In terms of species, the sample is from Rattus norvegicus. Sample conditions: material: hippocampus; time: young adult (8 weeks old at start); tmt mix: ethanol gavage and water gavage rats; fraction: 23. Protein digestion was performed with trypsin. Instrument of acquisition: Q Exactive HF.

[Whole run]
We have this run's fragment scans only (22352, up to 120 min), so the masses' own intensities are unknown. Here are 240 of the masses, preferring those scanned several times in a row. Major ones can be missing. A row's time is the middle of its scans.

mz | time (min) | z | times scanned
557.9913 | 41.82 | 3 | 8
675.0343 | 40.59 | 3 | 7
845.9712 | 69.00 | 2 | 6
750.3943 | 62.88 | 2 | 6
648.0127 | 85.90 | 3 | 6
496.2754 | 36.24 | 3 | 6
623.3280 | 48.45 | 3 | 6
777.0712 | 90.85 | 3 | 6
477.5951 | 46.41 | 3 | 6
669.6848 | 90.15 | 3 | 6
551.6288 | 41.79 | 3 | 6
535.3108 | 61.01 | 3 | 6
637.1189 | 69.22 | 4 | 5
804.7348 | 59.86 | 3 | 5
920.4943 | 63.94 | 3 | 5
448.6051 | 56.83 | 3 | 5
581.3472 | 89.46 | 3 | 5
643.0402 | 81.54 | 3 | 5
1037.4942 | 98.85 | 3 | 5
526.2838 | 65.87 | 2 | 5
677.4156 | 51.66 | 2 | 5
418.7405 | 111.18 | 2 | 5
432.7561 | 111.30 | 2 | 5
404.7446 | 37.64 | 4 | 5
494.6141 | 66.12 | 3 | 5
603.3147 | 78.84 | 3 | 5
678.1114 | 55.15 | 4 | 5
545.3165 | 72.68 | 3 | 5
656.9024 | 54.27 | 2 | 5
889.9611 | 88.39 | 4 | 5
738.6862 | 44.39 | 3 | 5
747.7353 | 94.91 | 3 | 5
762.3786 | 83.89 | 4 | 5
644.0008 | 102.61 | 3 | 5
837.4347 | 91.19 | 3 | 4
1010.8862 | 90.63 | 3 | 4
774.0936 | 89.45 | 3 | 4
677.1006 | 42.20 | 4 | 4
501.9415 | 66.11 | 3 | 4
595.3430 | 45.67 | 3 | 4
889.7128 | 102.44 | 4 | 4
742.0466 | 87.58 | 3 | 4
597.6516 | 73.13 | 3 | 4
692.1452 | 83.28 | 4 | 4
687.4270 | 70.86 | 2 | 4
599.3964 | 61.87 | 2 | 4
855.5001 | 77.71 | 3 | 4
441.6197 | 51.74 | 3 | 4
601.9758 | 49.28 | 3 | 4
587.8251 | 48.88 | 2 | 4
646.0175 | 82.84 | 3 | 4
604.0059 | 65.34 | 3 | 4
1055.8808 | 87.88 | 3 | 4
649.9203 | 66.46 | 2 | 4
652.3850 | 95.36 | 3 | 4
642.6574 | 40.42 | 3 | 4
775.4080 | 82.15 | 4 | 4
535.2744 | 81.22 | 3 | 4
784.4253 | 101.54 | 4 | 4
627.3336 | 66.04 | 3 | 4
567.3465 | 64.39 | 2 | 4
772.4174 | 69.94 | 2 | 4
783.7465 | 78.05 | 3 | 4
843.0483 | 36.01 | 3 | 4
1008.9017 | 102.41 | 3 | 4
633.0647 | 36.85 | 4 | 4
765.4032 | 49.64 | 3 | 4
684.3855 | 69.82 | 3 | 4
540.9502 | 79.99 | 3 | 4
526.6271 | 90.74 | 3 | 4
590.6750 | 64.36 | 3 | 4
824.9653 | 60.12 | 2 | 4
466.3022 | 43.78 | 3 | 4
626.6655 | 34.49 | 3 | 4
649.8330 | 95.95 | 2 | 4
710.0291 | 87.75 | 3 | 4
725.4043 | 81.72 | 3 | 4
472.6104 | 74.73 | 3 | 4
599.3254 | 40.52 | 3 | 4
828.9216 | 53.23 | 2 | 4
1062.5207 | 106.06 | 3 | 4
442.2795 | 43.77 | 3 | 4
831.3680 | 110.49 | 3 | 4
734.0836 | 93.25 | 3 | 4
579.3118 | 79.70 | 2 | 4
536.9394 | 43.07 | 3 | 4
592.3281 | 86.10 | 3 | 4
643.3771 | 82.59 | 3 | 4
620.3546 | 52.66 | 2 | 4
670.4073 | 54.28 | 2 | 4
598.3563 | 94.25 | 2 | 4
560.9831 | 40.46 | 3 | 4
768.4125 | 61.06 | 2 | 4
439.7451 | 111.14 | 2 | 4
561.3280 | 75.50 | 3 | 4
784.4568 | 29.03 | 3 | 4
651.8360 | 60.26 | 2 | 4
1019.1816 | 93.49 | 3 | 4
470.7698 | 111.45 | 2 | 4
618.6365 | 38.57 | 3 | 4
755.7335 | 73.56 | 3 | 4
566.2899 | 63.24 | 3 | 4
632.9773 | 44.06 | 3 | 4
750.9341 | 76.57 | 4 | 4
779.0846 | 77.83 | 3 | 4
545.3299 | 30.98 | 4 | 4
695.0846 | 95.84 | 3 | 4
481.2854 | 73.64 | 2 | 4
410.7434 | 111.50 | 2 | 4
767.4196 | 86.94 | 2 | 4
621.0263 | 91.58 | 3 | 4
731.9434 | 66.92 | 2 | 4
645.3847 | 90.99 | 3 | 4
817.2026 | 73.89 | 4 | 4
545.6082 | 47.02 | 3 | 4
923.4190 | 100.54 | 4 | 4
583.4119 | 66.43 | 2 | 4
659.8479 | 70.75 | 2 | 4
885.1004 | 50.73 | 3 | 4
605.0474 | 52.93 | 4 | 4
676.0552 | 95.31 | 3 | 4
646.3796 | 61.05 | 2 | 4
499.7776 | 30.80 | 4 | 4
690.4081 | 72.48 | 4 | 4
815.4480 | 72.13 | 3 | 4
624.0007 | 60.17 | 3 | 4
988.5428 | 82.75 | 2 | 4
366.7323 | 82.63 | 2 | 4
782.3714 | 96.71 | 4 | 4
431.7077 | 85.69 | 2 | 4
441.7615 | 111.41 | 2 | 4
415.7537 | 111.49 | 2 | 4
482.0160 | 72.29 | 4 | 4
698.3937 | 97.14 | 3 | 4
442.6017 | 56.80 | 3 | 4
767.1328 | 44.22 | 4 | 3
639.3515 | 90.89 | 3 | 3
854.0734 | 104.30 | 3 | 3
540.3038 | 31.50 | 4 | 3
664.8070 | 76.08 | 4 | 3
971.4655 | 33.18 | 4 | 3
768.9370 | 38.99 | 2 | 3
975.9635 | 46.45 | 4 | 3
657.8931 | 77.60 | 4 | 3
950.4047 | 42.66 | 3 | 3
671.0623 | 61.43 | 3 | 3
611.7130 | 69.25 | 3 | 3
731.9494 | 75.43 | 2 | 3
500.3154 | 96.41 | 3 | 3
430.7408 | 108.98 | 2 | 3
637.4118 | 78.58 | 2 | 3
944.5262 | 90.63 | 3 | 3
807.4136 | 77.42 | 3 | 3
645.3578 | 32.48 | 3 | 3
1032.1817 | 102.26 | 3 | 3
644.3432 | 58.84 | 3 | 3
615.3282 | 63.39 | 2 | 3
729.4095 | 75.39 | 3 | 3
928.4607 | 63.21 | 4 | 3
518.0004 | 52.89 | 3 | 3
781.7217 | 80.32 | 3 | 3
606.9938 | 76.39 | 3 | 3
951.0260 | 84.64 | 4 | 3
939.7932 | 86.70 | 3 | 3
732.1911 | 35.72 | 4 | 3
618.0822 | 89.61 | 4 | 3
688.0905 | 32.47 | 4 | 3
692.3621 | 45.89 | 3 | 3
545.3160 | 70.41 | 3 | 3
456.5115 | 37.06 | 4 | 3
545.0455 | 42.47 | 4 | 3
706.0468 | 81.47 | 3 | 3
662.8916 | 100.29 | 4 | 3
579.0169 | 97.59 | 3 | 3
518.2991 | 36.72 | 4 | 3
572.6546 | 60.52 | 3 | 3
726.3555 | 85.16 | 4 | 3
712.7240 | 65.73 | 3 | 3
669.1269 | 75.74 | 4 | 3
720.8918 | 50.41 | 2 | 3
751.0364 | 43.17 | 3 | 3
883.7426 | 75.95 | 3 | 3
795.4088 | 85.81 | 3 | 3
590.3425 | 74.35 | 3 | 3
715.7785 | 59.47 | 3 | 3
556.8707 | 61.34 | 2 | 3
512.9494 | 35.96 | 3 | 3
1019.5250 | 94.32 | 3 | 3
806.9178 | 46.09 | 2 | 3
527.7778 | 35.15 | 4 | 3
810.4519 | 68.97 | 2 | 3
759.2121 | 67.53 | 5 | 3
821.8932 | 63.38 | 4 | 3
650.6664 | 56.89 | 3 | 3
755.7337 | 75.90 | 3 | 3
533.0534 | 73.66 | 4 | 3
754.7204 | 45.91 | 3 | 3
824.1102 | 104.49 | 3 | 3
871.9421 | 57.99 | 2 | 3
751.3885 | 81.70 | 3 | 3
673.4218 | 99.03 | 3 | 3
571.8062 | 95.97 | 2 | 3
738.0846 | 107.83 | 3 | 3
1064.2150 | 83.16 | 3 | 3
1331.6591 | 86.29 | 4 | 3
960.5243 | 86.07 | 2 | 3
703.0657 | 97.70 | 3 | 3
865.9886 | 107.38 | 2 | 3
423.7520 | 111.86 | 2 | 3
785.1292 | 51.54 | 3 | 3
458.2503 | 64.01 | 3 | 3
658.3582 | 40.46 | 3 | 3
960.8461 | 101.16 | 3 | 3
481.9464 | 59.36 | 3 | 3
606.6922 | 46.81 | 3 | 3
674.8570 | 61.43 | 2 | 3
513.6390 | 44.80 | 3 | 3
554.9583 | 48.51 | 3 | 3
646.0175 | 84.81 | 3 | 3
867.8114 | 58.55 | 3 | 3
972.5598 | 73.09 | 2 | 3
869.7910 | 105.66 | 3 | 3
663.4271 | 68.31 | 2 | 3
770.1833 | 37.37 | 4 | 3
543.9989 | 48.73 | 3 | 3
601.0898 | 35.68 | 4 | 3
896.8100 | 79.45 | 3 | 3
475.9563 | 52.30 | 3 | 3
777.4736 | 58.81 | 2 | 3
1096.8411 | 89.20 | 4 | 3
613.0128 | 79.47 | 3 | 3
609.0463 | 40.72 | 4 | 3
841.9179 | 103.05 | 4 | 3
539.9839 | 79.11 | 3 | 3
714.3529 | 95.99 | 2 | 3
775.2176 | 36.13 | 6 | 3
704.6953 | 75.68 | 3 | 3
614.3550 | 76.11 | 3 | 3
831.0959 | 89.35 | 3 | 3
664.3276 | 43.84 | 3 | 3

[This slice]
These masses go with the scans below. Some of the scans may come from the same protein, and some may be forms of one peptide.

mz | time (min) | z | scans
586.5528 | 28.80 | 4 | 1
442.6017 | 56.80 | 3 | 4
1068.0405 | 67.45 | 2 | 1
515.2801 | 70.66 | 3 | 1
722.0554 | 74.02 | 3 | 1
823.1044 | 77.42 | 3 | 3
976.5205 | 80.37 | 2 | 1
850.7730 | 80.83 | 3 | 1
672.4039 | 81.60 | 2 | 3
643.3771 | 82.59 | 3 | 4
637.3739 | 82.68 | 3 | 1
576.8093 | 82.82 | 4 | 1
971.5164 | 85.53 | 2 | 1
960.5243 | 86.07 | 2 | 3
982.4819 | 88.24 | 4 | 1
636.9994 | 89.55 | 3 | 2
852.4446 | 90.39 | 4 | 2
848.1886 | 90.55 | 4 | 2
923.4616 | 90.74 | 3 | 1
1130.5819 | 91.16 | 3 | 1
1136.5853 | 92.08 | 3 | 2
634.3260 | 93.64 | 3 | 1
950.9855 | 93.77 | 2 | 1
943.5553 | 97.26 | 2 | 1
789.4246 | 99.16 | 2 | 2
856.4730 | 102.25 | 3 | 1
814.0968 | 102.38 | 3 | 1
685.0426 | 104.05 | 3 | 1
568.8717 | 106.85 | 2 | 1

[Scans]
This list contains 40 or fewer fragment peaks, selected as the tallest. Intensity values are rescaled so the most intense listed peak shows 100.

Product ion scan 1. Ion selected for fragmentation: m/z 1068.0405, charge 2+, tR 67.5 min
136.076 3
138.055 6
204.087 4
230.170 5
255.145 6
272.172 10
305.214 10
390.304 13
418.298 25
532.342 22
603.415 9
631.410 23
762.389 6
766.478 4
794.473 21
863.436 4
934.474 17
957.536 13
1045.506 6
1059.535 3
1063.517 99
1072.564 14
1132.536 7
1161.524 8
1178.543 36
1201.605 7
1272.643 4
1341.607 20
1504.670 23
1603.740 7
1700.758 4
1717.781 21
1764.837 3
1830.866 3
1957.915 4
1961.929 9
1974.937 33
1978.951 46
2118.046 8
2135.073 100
Peak assignments:
272.172  y2+
762.389  y7+
863.436  y8+
934.474  y9+
1063.517  y10+
1178.543  y11+
1341.607  y12+
1504.670  y13+
1603.740  y14+
1717.781  y15+
418.298  b1+
532.342  b2+
631.410  b3+
794.473  b4+
957.536  b5+
1072.564  b6+
1201.605  b7+
1272.643  b8+
1764.837  b13+
255.145  y2-NH3+
1045.506  y10-H2O+
1161.524  y11-NH3+
1700.758  y15-NH3+
390.304  a1+
603.415  a3+
766.478  a4+
1059.535  precursor-NH3++
2135.073  precursor+
136.076  immonium Y
305.214  tag ion
Interpretation: [+304.2071]-INVYYN[+0.9840]EATGGNYVPR [confident, 99%]
Source protein: a variant or close relative of Tubulin beta-5 chain (Tubb5, P69897)

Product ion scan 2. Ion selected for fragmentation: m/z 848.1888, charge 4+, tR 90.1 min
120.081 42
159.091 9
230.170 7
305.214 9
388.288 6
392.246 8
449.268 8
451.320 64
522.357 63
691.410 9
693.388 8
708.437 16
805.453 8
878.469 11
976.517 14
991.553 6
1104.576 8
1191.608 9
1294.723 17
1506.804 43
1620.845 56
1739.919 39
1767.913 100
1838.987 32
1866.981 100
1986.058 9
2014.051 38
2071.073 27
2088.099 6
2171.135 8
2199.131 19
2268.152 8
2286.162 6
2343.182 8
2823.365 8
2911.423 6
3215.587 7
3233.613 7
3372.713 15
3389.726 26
Peak assignments:
451.320  y1+
522.357  y2+
708.437  y3+
805.453  y4+
976.517  y6+
1104.576  y8+
1191.608  y9+
392.246  b1+
449.268  b2+
693.388  b4+
878.469  b6+
991.553  b7+
1294.723  b9+
1506.804  b11+
1620.845  b12+
1767.913  b13+
1866.981  b14+
2014.051  b15+
2071.073  b16+
2199.131  b17+
2286.162  b18+
2343.182  b19+
691.410  y3-NH3+
2268.152  b18-H2O+
1739.919  a13+
1838.987  a14+
1986.058  a15+
2171.135  a17+
3389.726  precursor+
120.081  immonium F
159.091  immonium W
305.214  tag ion
Interpretation: [+304.2071]-SGPFGQIFRPDNFVFGQSGAGNN[-17.0265]WAK[+304.2071] [tentative, 45%]; else [+304.2071]-SGPFGQIFRPDNFVFGQSGAGN[-17.0265]NWAK[+304.2071] [doubtful, 30%]; else other [doubtful, 25%]
Positional isomers that this scan does not fully resolve.
Source protein: Tubulin beta-5 chain (Tubb5, P69897) (or a close relative), if the peptide is right

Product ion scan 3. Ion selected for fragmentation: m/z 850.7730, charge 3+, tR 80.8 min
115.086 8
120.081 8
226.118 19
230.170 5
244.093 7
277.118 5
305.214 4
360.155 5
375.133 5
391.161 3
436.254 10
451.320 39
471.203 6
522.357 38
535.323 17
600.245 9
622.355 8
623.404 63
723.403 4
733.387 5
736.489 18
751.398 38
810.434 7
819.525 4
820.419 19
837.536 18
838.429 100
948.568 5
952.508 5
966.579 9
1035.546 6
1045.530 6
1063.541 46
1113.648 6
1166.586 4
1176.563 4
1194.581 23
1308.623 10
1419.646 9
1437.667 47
Peak assignments:
451.320  y1+
522.357  y2+
623.404  y3+
736.489  y4+
837.536  y5+
966.579  y6+
1113.648  y7+
436.254  b1+
535.323  b2+
622.355  b3+
751.398  b4+
838.429  b5+
1063.541  b7+
1194.581  b8+
1308.623  b9+
1437.667  b10+
819.525  y5-H2O+
948.568  y6-H2O+
733.387  b4-H2O+
820.419  b5-H2O+
1045.530  b7-H2O+
1176.563  b8-H2O+
1419.646  b10-H2O+
723.403  a4+
810.434  a5+
1035.546  a7+
1166.586  a8+
226.118  int. PQ
244.093  int. NE
277.118  int. EF
375.133  int. MNE
391.161  int. NEF
471.203  int. PQMN
600.245  int. PQMNE
120.081  immonium F
305.214  tag ion
Interpretation: [+304.2071]-MVSESPQMNEFETLTAK[+304.2071] [confident, 99%]
Source protein: Kinesin-like protein KIF21A (Kif21a, D3ZCG2)

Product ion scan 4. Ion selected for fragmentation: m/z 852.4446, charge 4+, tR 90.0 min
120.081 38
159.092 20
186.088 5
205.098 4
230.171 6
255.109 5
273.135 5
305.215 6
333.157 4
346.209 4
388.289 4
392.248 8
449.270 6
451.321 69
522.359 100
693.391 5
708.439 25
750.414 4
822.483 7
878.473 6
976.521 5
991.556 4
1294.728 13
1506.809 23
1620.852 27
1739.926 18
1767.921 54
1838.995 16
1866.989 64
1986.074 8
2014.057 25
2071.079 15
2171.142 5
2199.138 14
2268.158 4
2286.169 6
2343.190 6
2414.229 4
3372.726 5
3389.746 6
Peak assignments:
451.321  y1+
522.359  y2+
708.439  y3+
822.483  y4+
392.248  b1+
449.270  b2+
693.391  b4+
750.414  b5+
878.473  b6+
991.556  b7+
1294.728  b9+
1506.809  b11+
1620.852  b12+
1767.921  b13+
1866.989  b14+
2014.057  b15+
2071.079  b16+
2199.138  b17+
2286.169  b18+
2343.190  b19+
2414.229  b20+
346.209  y3-NH3++
976.521  y6-NH3+
2268.158  b18-H2O+
1739.926  a13+
1838.995  a14+
1986.074  a15+
2171.142  a17+
186.088  int. GQ
205.098  int. FG
333.157  int. FGQ
120.081  immonium F
159.092  immonium W
305.215  tag ion
Interpretation: [+304.2071]-SGPFGQIFRPDNFVFGQSGAGNNWAK[+304.2071] [confident, 99%]
Source protein: Tubulin beta-5 chain (Tubb5, P69897) (or a close relative)

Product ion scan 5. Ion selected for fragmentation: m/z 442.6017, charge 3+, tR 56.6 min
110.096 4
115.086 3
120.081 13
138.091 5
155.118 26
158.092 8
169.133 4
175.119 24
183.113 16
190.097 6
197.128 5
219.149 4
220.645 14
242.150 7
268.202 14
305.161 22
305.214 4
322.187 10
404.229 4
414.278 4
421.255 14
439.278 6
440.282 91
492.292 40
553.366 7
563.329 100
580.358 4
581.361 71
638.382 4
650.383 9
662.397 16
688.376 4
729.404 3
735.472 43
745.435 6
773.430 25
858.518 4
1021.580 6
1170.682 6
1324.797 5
Peak assignments:
175.119  y1+
322.187  y2+
421.255  y3+
492.292  y4+
563.329  y5+
662.397  y6+
745.435  y7+
858.518  y8+
581.361  b2+
158.092  y1-NH3+
305.161  y2-NH3+
404.229  y3-NH3+
440.282  a1+
553.366  a2+
155.118  int. T[-18.0106]V-CO
169.133  int. LT[-18.0106]-CO
183.113  int. T[-18.0106]V
197.128  int. LT[-18.0106]
242.150  int. VAA
120.081  immonium F
305.214  tag ion
Interpretation: [+304.2071]-YLT[-18.0106]VAAVFR [fairly confident, 90%]
Source protein: Tubulin beta-5 chain (Tubb5, P69897) (or a close relative)

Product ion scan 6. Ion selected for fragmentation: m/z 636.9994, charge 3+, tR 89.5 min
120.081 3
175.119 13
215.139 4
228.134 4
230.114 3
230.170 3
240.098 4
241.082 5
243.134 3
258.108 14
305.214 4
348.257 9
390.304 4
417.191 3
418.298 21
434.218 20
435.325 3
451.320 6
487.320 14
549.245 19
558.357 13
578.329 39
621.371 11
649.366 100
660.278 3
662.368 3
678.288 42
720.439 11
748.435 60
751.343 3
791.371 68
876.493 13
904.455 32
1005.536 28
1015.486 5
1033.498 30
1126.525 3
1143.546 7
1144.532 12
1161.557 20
Peak assignments:
175.119  y1+
434.218  y3+
549.245  y4+
678.288  y5+
791.371  y6+
904.455  y7+
1033.498  y8+
1161.557  y9+
418.298  b1+
578.329  b2+
649.366  b3+
748.435  b4+
876.493  b5+
1005.536  b6+
417.191  y3-NH3+
660.278  y5-H2O+
1015.486  y8-H2O+
1143.546  y9-H2O+
1144.532  y9-NH3+
390.304  a1+
621.371  a3+
720.439  a4+
215.139  int. EI-CO
228.134  int. VQ
230.114  int. QE-CO
240.098  int. QE-H2O
243.134  int. EI
258.108  int. QE
305.214  tag ion
Interpretation: [+304.2071]-IC[+57.0215]AVQEIIEDC[+57.0215]VR [confident, 99%]
Source protein: BAG family molecular chaperone regulator 5 (Bag5, Q5QJC9)

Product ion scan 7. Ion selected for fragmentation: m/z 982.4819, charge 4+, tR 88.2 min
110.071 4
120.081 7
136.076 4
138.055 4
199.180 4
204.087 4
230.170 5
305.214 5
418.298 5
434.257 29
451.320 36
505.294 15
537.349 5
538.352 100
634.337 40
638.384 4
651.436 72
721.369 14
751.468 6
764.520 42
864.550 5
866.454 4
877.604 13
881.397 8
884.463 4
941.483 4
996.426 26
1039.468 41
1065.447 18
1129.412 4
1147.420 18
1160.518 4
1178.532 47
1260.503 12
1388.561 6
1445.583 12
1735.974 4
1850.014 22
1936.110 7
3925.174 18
Peak assignments:
451.320  y1+
538.352  y2+
651.436  y3+
764.520  y4+
877.604  y5+
434.257  b1+
505.294  b2+
634.337  b3+
721.369  b4+
881.397  b5+
996.426  b6+
1147.420  b7+
1260.503  b8+
1388.561  b9+
1445.583  b10+
1129.412  b7-H2O+
110.071  immonium H
120.081  immonium F
305.214  tag ion
Interpretation: [+304.2071]-EAESC[+57.0215]DC[+47.9847]LQGFQLTHSLGGGTGSGM[+15.9949]GTLLISK[+304.2071] [tentative, 40%]; else other [tentative, 60%]
Source protein: Tubulin beta-5 chain (Tubb5, P69897) (or a close relative), if the peptide is right

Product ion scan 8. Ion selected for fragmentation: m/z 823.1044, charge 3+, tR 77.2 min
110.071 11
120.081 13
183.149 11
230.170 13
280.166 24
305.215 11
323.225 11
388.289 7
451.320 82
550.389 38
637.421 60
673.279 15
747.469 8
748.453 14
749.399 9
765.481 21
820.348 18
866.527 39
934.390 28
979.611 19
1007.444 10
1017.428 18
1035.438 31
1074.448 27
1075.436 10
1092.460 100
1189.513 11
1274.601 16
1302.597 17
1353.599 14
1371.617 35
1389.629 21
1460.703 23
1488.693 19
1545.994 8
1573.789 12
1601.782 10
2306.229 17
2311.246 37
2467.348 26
Peak assignments:
451.320  y1+
550.389  y2+
637.421  y3+
765.481  y4+
866.527  y5+
979.611  y6+
673.279  b5+
820.348  b6+
934.390  b7+
1035.438  b8+
1092.460  b9+
1189.513  b10+
1302.597  b11+
1389.629  b12+
1488.693  b13+
1601.782  b14+
747.469  y4-H2O+
748.453  y4-NH3+
1017.428  b8-H2O+
1074.448  b9-H2O+
1075.436  b9-NH3+
1371.617  b12-H2O+
1007.444  a8+
1274.601  a11+
1460.703  a13+
1573.789  a14+
120.081  immonium F
305.215  tag ion
Interpretation: REEEEFNTGPLSVLTQSVK[+304.2071] [confident, 99%]
Source protein: snRNP core protein D2 (Snrpd2, A0ABK0LAP5)

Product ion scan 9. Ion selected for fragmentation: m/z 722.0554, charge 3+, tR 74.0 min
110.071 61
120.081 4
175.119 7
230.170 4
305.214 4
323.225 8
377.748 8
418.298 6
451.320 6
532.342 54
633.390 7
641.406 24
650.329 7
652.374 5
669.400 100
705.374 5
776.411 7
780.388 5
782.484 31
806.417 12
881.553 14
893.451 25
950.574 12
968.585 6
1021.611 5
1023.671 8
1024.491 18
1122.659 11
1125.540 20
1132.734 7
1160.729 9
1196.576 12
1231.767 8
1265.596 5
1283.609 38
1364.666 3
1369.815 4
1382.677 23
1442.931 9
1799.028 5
Peak assignments:
175.119  y1+
650.329  y5+
806.417  y7+
893.451  y8+
1024.491  y9+
1125.540  y10+
1196.576  y11+
1283.609  y12+
1382.677  y13+
418.298  b1+
532.342  b2+
669.400  b3+
782.484  b4+
881.553  b5+
968.585  b6+
1265.596  y12-H2O+
1364.666  y13-H2O+
652.374  b3-NH3+
950.574  b6-H2O+
1021.611  b7-H2O+
1122.659  b8-H2O+
641.406  a3+
110.071  immonium H
305.214  tag ion
Interpretation: [+304.2071]-LNHLVSATMSGVTTC[+57.0215]LR [confident, 99%]
Source protein: Tubulin beta-5 chain (Tubb5, P69897) (or a close relative)

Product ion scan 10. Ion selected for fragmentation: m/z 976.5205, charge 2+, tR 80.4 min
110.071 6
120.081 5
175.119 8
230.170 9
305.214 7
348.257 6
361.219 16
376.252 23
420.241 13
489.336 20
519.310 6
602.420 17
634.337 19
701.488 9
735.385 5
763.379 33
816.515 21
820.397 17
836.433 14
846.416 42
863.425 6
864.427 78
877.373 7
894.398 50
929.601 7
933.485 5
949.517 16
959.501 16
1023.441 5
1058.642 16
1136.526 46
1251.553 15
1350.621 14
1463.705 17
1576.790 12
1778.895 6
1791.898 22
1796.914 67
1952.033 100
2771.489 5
Peak assignments:
175.119  y1+
361.219  y3+
894.398  y8+
1023.441  y9+
1136.526  y10+
1251.553  y11+
1350.621  y12+
1463.705  y13+
1576.790  y14+
376.252  b1+
489.336  b2+
602.420  b3+
701.488  b4+
816.515  b5+
929.601  b6+
1058.642  b7+
877.373  y8-NH3+
348.257  a1+
1952.033  precursor+
305.214  tag ion
Interpretation: [+304.2071]-AILVDLEPGTM[+31.9898]DSVR [fairly confident, 85%]; else other [doubtful, 15%]
Source protein: Tubulin beta-5 chain (Tubb5, P69897) (or a close relative)

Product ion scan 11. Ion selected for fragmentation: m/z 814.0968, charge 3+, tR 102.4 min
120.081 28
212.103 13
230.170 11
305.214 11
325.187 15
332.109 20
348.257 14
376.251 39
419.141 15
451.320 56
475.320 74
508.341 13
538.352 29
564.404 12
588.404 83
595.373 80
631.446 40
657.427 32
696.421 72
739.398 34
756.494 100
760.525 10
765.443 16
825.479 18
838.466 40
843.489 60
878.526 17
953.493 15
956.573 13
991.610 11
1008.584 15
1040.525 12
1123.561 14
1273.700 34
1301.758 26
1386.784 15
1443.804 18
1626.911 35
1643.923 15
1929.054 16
Peak assignments:
451.320  y1+
538.352  y2+
595.373  y3+
696.421  y4+
843.489  y5+
956.573  y6+
376.251  b1+
475.320  b2+
588.404  b3+
739.398  b4+
838.466  b5+
953.493  b6+
1040.525  b7+
825.479  y5-H2O+
1123.561  b8-H2O+
348.257  a1+
332.109  int. TDD
419.141  int. DSTD
120.081  immonium F
305.214  tag ion
Interpretation: [+304.2071]-AVLC[+47.9847]VDSTDDLLFTGSK[+304.2071] [fairly confident, 90%]
Source protein: Kinesin-like protein KIF21A (Kif21a, D3ZCG2)

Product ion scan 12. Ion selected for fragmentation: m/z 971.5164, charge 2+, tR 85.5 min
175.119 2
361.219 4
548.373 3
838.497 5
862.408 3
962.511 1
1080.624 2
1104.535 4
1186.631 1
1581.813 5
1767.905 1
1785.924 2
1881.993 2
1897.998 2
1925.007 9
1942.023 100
Peak assignments:
175.119  y1+
361.219  y3+
862.408  y8+
1104.535  y10+
838.497  b5+
1080.624  b7+
1581.813  b12+
1767.905  b14+
962.511  precursor-H2O++
1942.023  precursor+
Interpretation: [+304.2071]-AILVDLEPGTMDSVR with a sodium ion in place of a proton (+21.982 Da) (unlocalised) [tentative, 40%]; else other [tentative, 60%]
Source protein: Tubulin beta-5 chain (Tubb5, P69897) (or a close relative), if the peptide is right

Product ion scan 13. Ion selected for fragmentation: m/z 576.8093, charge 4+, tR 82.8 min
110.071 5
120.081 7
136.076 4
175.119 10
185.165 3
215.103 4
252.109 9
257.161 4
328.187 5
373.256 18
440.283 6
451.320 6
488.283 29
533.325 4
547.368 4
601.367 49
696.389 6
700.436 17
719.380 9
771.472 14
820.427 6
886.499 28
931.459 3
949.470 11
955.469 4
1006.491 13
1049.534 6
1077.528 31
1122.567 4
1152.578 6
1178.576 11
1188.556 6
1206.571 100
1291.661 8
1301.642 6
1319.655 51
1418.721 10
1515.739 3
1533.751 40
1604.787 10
Peak assignments:
175.119  y1+
373.256  y3+
488.283  y4+
601.367  y5+
700.436  y6+
771.472  y7+
886.499  y8+
719.380  b3+
820.427  b4+
949.470  b5+
1006.491  b6+
1077.528  b7+
1206.571  b8+
1319.655  b9+
1418.721  b10+
1533.751  b11+
1604.787  b12+
257.161  y2-NH3+
931.459  b5-H2O+
1188.556  b8-H2O+
1301.642  b9-H2O+
1515.739  b11-H2O+
1049.534  a7+
1178.576  a8+
1291.661  a9+
215.103  int. VD
328.187  int. LVD
110.071  immonium H
136.076  immonium Y
Interpretation: [+304.2071]-GH[+57.0215]YTEGAELVDAVLDVVR [leaning, 70%]; else other [doubtful, 30%]
Source protein: a variant or close relative of Tubulin beta-5 chain (Tubb5, P69897), if the peptide is right

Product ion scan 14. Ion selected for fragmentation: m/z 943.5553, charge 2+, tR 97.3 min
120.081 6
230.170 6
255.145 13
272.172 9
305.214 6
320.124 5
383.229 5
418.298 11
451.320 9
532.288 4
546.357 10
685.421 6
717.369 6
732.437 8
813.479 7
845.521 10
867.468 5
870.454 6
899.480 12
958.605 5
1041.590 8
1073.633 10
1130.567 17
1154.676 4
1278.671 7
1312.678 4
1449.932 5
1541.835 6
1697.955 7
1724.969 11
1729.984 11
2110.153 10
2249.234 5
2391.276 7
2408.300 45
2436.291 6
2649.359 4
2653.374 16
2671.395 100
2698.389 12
Peak assignments:
451.320  y1+
685.421  y3+
813.479  y4+
1041.590  y6+
1154.676  y7+
418.298  b1+
546.357  b2+
732.437  b3+
845.521  b4+
958.605  b5+
1073.633  b6+
120.081  immonium F
305.214  tag ion
Interpretation: [+304.2071]-LQWLLDQSFK[+304.2071] [confident, 99%]
Source protein: Endoplasmic reticulum aminopeptidase 1 (Erap1, Q9JJ22)

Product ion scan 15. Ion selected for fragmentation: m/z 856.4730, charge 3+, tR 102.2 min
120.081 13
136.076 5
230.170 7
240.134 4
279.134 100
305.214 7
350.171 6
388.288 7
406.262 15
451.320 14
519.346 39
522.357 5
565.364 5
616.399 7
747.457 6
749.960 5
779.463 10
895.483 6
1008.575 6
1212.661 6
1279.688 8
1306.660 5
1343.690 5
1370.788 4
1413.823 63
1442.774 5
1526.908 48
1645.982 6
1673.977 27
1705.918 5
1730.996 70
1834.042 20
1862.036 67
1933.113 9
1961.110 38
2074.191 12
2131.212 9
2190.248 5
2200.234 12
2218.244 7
Peak assignments:
279.134  y2+
350.171  y3+
406.262  b1+
519.346  b2+
616.399  b3+
779.463  b4+
1413.823  b7+
1526.908  b8+
1673.977  b9+
1730.996  b10+
1862.036  b11+
1961.110  b12+
2074.191  b13+
2131.212  b14+
2218.244  b15+
2200.234  b15-H2O+
1645.982  a9+
1834.042  a11+
1933.113  a12+
2190.248  a15+
895.483  int. PYSDK[+304.2071]
1008.575  int. PYSDK[+304.2071]L
120.081  immonium F
136.076  immonium Y
305.214  tag ion
Interpretation: [+304.2071]-TIPYSDK[+304.2071]LFGMVLGSAPY [confident, 99%]
Source protein: MICOS complex subunit Mic60 (Immt, Q3KR86)

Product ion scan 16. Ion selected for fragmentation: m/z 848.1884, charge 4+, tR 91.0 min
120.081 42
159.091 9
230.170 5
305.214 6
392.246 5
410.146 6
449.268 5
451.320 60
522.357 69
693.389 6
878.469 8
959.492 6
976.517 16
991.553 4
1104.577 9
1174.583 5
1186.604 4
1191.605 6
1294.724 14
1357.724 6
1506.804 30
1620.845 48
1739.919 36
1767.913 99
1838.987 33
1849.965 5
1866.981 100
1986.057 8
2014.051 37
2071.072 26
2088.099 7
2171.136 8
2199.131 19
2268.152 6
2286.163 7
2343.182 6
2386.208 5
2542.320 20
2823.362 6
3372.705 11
Peak assignments:
451.320  y1+
522.357  y2+
976.517  y6+
1104.577  y8+
1191.605  y9+
392.246  b1+
449.268  b2+
693.389  b4+
878.469  b6+
991.553  b7+
1294.724  b9+
1506.804  b11+
1620.845  b12+
1767.913  b13+
1866.981  b14+
2014.051  b15+
2071.072  b16+
2199.131  b17+
2286.163  b18+
2343.182  b19+
959.492  y6-NH3+
1174.583  y9-NH3+
1849.965  b14-NH3+
2268.152  b18-H2O+
1739.919  a13+
1838.987  a14+
1986.057  a15+
2171.136  a17+
120.081  immonium F
159.091  immonium W
305.214  tag ion
Interpretation: [+304.2071]-SGPFGQIFRPDNFVFGQSGAGN[-17.0265]NWAK[+304.2071] [doubtful, 35%]; else [+304.2071]-SGPFGQIFRPDNFVFGQSGAGNN[-17.0265]WAK[+304.2071] [doubtful, 35%]; else other [doubtful, 30%]
Positional isomers that this scan does not fully resolve.
Source protein: Tubulin beta-5 chain (Tubb5, P69897) (or a close relative), if the peptide is right

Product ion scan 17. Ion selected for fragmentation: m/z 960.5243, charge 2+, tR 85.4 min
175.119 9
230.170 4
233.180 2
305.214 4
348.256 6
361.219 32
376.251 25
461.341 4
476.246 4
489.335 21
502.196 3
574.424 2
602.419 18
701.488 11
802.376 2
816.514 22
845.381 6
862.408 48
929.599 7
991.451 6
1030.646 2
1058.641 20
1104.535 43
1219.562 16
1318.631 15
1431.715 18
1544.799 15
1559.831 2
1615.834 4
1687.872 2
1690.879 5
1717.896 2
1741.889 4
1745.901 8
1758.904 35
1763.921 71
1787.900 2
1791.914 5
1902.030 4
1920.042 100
Against scan 10, the neutral mass is about 31.99 Da lighter. Shared peaks include scan 10's b2+, b3+, b4+, b5+, b6+, b7+, y1+ and y3+. Shifted by that mass: scan 10's y8+ to 862.408, y9+ to 991.451, y10+ to 1104.535, y11+ to 1219.562, y12+ to 1318.631.
Peak assignments:
175.119  y1+
361.219  y3+
476.246  y4+
862.408  y8+
991.451  y9+
1104.535  y10+
1219.562  y11+
1318.631  y12+
1431.715  y13+
1544.799  y14+
376.251  b1+
489.335  b2+
602.419  b3+
701.488  b4+
816.514  b5+
929.599  b6+
1058.641  b7+
1559.831  b12+
845.381  y8-NH3+
348.256  a1+
461.341  a2+
574.424  a3+
1030.646  a7+
1920.042  precursor+
502.196  int. PGTMD
305.214  tag ion
Interpretation: [+304.2071]-AILVDLEPGTMDSVR [confident, 99%]
Source protein: Tubulin beta-5 chain (Tubb5, P69897) (or a close relative)

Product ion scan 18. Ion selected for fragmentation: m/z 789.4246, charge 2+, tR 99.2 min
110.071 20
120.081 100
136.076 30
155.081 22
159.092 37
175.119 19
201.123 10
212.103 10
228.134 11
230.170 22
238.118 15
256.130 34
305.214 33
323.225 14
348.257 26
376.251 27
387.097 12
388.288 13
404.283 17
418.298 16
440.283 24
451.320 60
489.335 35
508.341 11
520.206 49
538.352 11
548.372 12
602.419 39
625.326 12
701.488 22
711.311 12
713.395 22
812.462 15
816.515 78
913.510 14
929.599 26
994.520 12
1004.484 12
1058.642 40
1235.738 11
Against scan 17, this peptide measures about 342.20 Da lighter. The peaks in common include that scan's b1+, b2+, b3+, b4+, b5+, b6+ and b7+. Shifted by that mass: that scan's y8+ to 520.206 (y5+ here).
Peak assignments:
520.206  y5+
376.251  b1+
489.335  b2+
602.419  b3+
701.488  b4+
816.515  b5+
929.599  b6+
1058.642  b7+
348.257  a1+
238.118  int. PGT-H2O
256.130  int. PGT
305.214  tag ion
Interpretation: [+304.2071]-AILVDLEPGTMD [confident, 99%]
Source protein: Tubulin beta-5 chain (Tubb5, P69897) (or a close relative)

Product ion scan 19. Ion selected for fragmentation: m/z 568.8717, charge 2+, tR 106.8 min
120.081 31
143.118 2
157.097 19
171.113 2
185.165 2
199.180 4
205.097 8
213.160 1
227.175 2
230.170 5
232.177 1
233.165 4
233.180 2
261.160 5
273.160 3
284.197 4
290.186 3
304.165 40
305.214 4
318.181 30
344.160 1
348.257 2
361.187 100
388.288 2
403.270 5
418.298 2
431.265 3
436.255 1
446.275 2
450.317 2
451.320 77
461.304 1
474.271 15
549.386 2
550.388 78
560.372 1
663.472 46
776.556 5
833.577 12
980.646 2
Peak assignments:
451.320  y1+
550.388  y2+
663.472  y3+
261.160  b2+
474.271  b4+
233.165  a2+
446.275  a4+
185.165  int. LV-CO
213.160  int. LV
120.081  immonium F
305.214  tag ion
Interpretation: FLVNLVK[+304.2071] [fairly confident, 90%]
Source protein: Afamin (Afm, P36953)

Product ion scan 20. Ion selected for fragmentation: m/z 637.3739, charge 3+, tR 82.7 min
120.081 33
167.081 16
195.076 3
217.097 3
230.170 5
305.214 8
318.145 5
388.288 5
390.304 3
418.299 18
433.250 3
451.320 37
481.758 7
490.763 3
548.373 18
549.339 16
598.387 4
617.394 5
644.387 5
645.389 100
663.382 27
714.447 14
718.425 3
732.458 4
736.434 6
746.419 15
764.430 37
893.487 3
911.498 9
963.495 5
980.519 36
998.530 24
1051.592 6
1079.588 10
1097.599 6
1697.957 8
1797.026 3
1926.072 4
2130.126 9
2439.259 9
Peak assignments: none made
Interpretation: unknown

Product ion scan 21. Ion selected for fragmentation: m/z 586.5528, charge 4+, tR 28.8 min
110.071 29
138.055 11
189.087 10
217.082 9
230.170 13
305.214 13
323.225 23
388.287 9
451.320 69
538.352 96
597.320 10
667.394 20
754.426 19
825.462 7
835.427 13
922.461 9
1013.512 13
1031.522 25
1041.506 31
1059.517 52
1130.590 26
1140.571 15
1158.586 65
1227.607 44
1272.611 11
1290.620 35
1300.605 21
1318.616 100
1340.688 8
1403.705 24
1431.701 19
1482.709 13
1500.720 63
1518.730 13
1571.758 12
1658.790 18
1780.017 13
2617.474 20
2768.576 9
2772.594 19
Peak assignments:
451.320  y1+
538.352  y2+
667.394  y3+
754.426  y4+
825.462  y5+
597.320  b2+
835.427  b4+
922.461  b5+
1059.517  b6+
1158.586  b7+
1318.616  b8+
1431.701  b9+
1518.730  b10+
1041.506  b6-H2O+
1140.571  b7-H2O+
1300.605  b8-H2O+
1500.720  b10-H2O+
1571.758  b11-H2O+
1658.790  b12-H2O+
1031.522  a6+
1130.590  a7+
1290.620  a8+
1403.705  a9+
189.087  int. SE-CO
217.082  int. SE
110.071  immonium H
305.214  tag ion
Interpretation: [+304.2071]-EYTHSHVC[+57.0215]ISASESK[+304.2071] [confident, 99%]
Source protein: Kinesin-like protein KIF1A (Kif1a, F1M4A4)

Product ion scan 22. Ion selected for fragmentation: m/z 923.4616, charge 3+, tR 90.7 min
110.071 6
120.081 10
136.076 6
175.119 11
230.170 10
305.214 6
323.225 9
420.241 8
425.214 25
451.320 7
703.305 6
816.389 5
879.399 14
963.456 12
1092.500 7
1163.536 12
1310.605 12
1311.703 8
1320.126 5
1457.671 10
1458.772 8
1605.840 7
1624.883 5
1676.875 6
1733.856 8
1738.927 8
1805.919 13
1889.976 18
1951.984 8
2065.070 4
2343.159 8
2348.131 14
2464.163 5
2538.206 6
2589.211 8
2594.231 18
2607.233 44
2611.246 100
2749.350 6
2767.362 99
Peak assignments:
175.119  y1+
425.214  y3+
703.305  y5+
816.389  y6+
963.456  y7+
1092.500  y8+
1163.536  y9+
1310.605  y10+
1457.671  y11+
1889.976  y12+
420.241  b1+
879.399  b5+
1311.703  b6+
1458.772  b7+
1605.840  b8+
1676.875  b9+
1805.919  b10+
120.081  immonium F
136.076  immonium Y
305.214  tag ion
Interpretation: [+304.2071]-DSEQDK[+304.2071]FFAEFLYDYSR [confident, 99%]
Source protein: Afamin (Afm, P36953)

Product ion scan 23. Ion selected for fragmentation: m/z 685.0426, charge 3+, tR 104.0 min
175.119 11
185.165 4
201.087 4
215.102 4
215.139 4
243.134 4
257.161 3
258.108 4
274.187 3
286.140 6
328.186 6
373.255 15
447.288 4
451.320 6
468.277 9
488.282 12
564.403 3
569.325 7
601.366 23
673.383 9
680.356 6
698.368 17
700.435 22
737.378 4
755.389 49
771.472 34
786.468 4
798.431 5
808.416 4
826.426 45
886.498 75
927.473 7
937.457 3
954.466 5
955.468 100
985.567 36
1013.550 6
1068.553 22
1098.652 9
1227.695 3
Peak assignments:
175.119  y1+
274.187  y2+
373.255  y3+
488.282  y4+
601.366  y5+
700.435  y6+
771.472  y7+
886.498  y8+
985.567  y9+
1098.652  y10+
1227.695  y11+
468.277  b1+
569.325  b2+
698.368  b3+
755.389  b4+
826.426  b5+
955.468  b6+
1068.553  b7+
257.161  y2-NH3+
680.356  b3-H2O+
737.378  b4-H2O+
808.416  b5-H2O+
937.457  b6-H2O+
798.431  a5+
927.473  a6+
201.087  int. AE
215.102  int. VD
215.139  int. EL-CO
243.134  int. EL
258.108  int. EGA
286.140  int. VDA
328.186  int. LVD
Interpretation: [+304.2071]-YTEGAELVDAVLDVVR [confident, 99%]
Source protein: a variant or close relative of Tubulin beta-5 chain (Tubb5, P69897)

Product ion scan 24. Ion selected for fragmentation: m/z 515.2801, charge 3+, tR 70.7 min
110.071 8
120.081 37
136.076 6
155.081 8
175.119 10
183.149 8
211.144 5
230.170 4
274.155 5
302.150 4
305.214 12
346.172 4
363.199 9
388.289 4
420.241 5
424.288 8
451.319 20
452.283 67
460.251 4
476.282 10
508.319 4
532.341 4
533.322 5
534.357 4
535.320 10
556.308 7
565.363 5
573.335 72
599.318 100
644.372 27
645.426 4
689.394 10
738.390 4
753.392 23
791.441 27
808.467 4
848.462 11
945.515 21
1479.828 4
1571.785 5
Peak assignments:
175.119  y1+
363.199  y3+
476.282  y4+
573.335  y5+
644.372  y6+
791.441  y7+
848.462  y8+
945.515  y9+
452.283  b1+
599.318  b2+
753.392  b4+
346.172  y3-NH3+
556.308  y5-NH3+
535.320  b2-CH4SO+
689.394  b4-CH4SO+
424.288  a1+
155.081  int. PG
183.149  int. PL-CO
211.144  int. PL
302.150  int. PGF
120.081  immonium F
305.214  tag ion
Interpretation: [+304.2071]-FM[+15.9949]PGFAPLTSR [confident, 99%]
Source protein: Tubulin beta-5 chain (Tubb5, P69897) (or a close relative)

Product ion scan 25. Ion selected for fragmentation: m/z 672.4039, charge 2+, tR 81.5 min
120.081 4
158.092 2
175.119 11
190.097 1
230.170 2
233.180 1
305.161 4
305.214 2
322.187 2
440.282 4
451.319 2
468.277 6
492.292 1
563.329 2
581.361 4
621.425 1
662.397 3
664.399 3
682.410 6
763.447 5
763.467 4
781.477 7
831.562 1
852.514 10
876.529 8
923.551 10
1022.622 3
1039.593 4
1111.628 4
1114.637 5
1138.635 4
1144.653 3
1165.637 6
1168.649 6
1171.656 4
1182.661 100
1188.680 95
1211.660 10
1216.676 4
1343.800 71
Against scan 5, this peptide measures about 18.01 Da heavier. Recurring here: that scan's b2+, y1+, y2+, y4+, y5+ and y6+. Moved by the same mass: scan 5's y7+ to 763.447, y8+ to 876.529.
Peak assignments:
175.119  y1+
322.187  y2+
492.292  y4+
563.329  y5+
662.397  y6+
763.447  y7+
876.529  y8+
468.277  b1+
581.361  b2+
682.410  b3+
781.477  b4+
852.514  b5+
923.551  b6+
1022.622  b7+
158.092  y1-NH3+
305.161  y2-NH3+
664.399  b3-H2O+
763.467  b4-H2O+
440.282  a1+
1343.800  precursor+
120.081  immonium F
305.214  tag ion
Interpretation: [+304.2071]-YLTVAAVFR [confident, 99%]
Source protein: Tubulin beta-5 chain (Tubb5, P69897) (or a close relative)

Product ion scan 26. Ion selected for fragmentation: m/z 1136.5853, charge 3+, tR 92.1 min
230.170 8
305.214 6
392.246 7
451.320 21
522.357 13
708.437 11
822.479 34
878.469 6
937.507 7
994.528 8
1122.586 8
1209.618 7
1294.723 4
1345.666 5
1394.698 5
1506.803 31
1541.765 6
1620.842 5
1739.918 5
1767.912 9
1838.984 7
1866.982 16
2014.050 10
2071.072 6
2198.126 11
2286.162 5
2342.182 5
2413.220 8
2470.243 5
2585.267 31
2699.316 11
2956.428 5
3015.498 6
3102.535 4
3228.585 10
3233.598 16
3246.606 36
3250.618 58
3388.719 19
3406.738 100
Against scan 4, this peptide measures about 0.98 Da heavier. Shared peaks include that scan's b14+, b15+, b16+, b18+, y1+, y2+, y3+ and y4+.
Peak assignments:
451.320  y1+
522.357  y2+
708.437  y3+
822.479  y4+
937.507  y5+
994.528  y6+
1122.586  y8+
1209.618  y9+
1394.698  y11+
1541.765  y12+
392.246  b1+
878.469  b6+
1294.723  b9+
1506.803  b11+
1620.842  b12+
1767.912  b13+
1866.982  b14+
2014.050  b15+
2071.072  b16+
2286.162  b18+
1739.918  a13+
1838.984  a14+
305.214  tag ion
Interpretation: [+304.2071]-SGPFGQIFRPDNFVFGQSGAGN[+0.9840]NWAK[+304.2071] [confident, 98%]
Source protein: Tubulin beta-5 chain (Tubb5, P69897) (or a close relative)

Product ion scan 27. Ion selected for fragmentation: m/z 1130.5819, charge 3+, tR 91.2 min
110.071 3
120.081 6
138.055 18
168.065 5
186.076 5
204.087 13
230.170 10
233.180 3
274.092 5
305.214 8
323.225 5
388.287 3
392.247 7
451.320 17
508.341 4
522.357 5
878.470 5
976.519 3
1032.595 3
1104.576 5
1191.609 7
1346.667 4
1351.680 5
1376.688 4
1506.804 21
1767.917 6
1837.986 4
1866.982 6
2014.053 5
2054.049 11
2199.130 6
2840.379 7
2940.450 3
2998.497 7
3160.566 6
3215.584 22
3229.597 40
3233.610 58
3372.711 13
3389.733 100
Peak assignments:
451.320  y1+
522.357  y2+
976.519  y6+
1104.576  y8+
1191.609  y9+
1376.688  y11+
2998.497  y25+
392.247  b1+
878.470  b6+
1506.804  b11+
1767.917  b13+
1866.982  b14+
2014.053  b15+
2199.130  b17+
2054.049  b16-NH3+
3389.733  precursor+
120.081  immonium F
305.214  tag ion
Interpretation: [+304.2071]-SGPFGQIFRPDNFVFGQSGAGNN[-17.0265]WAK[+304.2071] [doubtful, 20%]; else [+304.2071]-SGPFGQIFRPDNFVFGQSGAGN[-17.0265]NWAK[+304.2071] [doubtful, 20%]; else other [tentative, 60%]
Positional isomers that this scan does not fully resolve.
Source protein: Tubulin beta-5 chain (Tubb5, P69897) (or a close relative), if the peptide is right

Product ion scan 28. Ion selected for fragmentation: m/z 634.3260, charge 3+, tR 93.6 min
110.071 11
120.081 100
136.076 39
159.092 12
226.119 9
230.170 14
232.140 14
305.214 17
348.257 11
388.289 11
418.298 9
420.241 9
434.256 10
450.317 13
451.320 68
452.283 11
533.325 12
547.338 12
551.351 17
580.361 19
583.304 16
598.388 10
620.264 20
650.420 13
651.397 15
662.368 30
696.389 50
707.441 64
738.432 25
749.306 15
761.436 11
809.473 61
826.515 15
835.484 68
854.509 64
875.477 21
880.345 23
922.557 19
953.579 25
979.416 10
Peak assignments:
232.140  y2+
620.264  y6+
749.306  y7+
880.345  y8+
979.416  y9+
420.241  b1+
583.304  b2+
696.389  b3+
809.473  b4+
922.557  b5+
136.076  immonium Y
305.214  tag ion
Interpretation: [+304.2071]-DYLLLVMEGTDDGR [confident, 99%]
Source protein: Adipocyte plasma membrane-associated protein (Apmap, Q7TP48)

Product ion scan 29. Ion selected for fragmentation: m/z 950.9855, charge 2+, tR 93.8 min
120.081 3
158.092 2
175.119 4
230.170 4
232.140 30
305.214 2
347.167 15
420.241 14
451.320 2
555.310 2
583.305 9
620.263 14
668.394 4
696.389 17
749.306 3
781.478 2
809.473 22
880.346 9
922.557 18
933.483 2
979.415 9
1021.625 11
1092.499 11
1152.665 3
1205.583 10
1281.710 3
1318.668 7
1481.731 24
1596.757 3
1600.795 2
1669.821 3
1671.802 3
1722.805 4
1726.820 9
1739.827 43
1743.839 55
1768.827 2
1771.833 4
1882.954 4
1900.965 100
The same neutral mass as scan 28, in a different charge state and at about the same time. Recurring here: that scan's b3+, b4+, b5+, y2+, y6+, y7+, y8+ and y9+.
Peak assignments:
175.119  y1+
232.140  y2+
347.167  y3+
620.263  y6+
749.306  y7+
880.346  y8+
979.415  y9+
1092.499  y10+
1205.583  y11+
1318.668  y12+
1481.731  y13+
420.241  b1+
583.305  b2+
696.389  b3+
809.473  b4+
922.557  b5+
1021.625  b6+
1152.665  b7+
1281.710  b8+
1669.821  b12+
158.092  y1-NH3+
555.310  a2+
668.394  a3+
781.478  a4+
1900.965  precursor+
305.214  tag ion
Interpretation: [+304.2071]-DYLLLVMEGTDDGR [confident, 99%]
Source protein: Adipocyte plasma membrane-associated protein (Apmap, Q7TP48)

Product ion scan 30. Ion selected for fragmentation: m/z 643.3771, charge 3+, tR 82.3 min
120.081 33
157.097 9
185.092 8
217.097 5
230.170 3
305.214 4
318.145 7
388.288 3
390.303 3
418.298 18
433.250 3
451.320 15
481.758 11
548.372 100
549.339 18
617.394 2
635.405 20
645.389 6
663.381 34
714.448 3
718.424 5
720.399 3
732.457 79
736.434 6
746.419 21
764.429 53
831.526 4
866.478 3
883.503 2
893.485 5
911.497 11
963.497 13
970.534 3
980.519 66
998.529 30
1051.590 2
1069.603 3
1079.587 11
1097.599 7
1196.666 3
Peak assignments:
451.320  y1+
548.372  y2+
635.405  y3+
732.457  y4+
831.526  y5+
418.298  b1+
549.339  b2+
663.381  b3+
764.429  b4+
911.497  b5+
998.529  b6+
1097.599  b7+
1196.666  b8+
617.394  y3-H2O+
714.448  y4-H2O+
746.419  b4-H2O+
893.485  b5-H2O+
980.519  b6-H2O+
1079.587  b7-H2O+
390.303  a1+
736.434  a4+
883.503  a5+
970.534  a6+
1069.603  a7+
157.097  int. PS-CO
185.092  int. PS
120.081  immonium F
305.214  tag ion
Interpretation: [+304.2071]-IMNTFSVVPSPK[+304.2071] [confident, 99%]
Source protein: Tubulin beta-5 chain (Tubb5, P69897) (or a close relative)

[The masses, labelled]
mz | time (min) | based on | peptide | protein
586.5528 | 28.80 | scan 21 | [+304.2071]-EYTHSHVC[+57.0215]ISASESK[+304.2071] | Kif1a
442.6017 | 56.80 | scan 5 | [+304.2071]-YLT[-18.0106]VAAVFR | Tubb5 (or a close relative)
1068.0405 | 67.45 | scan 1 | [+304.2071]-INVYYN[+0.9840]EATGGNYVPR | a variant or close relative of Tubb5
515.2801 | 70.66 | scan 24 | [+304.2071]-FM[+15.9949]PGFAPLTSR | Tubb5 (or a close relative)
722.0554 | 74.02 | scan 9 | [+304.2071]-LNHLVSATMSGVTTC[+57.0215]LR | Tubb5 (or a close relative)
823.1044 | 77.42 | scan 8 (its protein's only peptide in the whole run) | REEEEFNTGPLSVLTQSVK[+304.2071] | Snrpd2 (rests on one peptide)
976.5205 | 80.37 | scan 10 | [+304.2071]-AILVDLEPGTM[+31.9898]DSVR | Tubb5 (or a close relative)
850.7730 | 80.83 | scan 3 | [+304.2071]-MVSESPQMNEFETLTAK[+304.2071] | Kif21a
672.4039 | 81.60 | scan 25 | [+304.2071]-YLTVAAVFR | Tubb5 (or a close relative)
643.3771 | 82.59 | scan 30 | [+304.2071]-IMNTFSVVPSPK[+304.2071] | Tubb5 (or a close relative)
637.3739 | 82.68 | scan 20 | unknown | -
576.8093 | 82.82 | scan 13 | [+304.2071]-GH[+57.0215]YTEGAELVDAVLDVVR (uncertain) | a variant or close relative of Tubb5, if the peptide is right
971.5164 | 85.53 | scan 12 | [+304.2071]-AILVDLEPGTMDSVR + a sodium ion in place of a proton (+21.982 Da) (site open) (only a guess) | Tubb5 (or a close relative), if the peptide is right
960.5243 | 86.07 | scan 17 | [+304.2071]-AILVDLEPGTMDSVR | Tubb5 (or a close relative)
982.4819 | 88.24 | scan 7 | [+304.2071]-EAESC[+57.0215]DC[+47.9847]LQGFQLTHSLGGGTGSGM[+15.9949]GTLLISK[+304.2071] (only a guess) | Tubb5 (or a close relative), if the peptide is right
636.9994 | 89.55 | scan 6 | [+304.2071]-IC[+57.0215]AVQEIIEDC[+57.0215]VR | Bag5
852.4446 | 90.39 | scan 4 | [+304.2071]-SGPFGQIFRPDNFVFGQSGAGNNWAK[+304.2071] | Tubb5 (or a close relative)
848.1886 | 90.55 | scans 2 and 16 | [+304.2071]-SGPFGQIFRPDNFVFGQSGAGNN[-17.0265]WAK[+304.2071] (only a guess) | Tubb5 (or a close relative), if the peptide is right
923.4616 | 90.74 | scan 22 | [+304.2071]-DSEQDK[+304.2071]FFAEFLYDYSR | Afm
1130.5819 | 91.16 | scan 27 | [+304.2071]-SGPFGQIFRPDNFVFGQSGAGNN[-17.0265]WAK[+304.2071] (only a guess) | Tubb5 (or a close relative), if the peptide is right
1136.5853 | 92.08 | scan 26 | [+304.2071]-SGPFGQIFRPDNFVFGQSGAGN[+0.9840]NWAK[+304.2071] | Tubb5 (or a close relative)
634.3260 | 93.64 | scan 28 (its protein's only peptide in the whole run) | [+304.2071]-DYLLLVMEGTDDGR | Apmap (rests on one peptide)
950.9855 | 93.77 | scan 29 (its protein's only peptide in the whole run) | [+304.2071]-DYLLLVMEGTDDGR | Apmap (rests on one peptide)
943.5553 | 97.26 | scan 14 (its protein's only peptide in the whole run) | [+304.2071]-LQWLLDQSFK[+304.2071] | Erap1 (rests on one peptide)
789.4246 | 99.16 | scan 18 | [+304.2071]-AILVDLEPGTMD | Tubb5 (or a close relative)
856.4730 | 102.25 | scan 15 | [+304.2071]-TIPYSDK[+304.2071]LFGMVLGSAPY | Immt
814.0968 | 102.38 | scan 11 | [+304.2071]-AVLC[+47.9847]VDSTDDLLFTGSK[+304.2071] | Kif21a
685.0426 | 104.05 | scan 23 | [+304.2071]-YTEGAELVDAVLDVVR | a variant or close relative of Tubb5
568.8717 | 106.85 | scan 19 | FLVNLVK[+304.2071] | Afm

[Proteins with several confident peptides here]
- Scans 1, 4, 5, 9, 10, 17, 18, 23, 24, 25, 26 and 30: 9 peptides of Tubulin beta-5 chain (Tubb5, P69897) or of its close relatives. Scans 2, 7, 12, 13, 16 and 27 may belong here too.
- Scans 3 and 11: 2 peptides of Kinesin-like protein KIF21A (Kif21a, D3ZCG2). These scans cover residues 253-269 and 1347-1363 of its 1672 residues.
- Scans 19 and 22: 2 peptides of Afamin (Afm, P36953). These scans cover residues 344-360 and 550-556 of its 608 residues.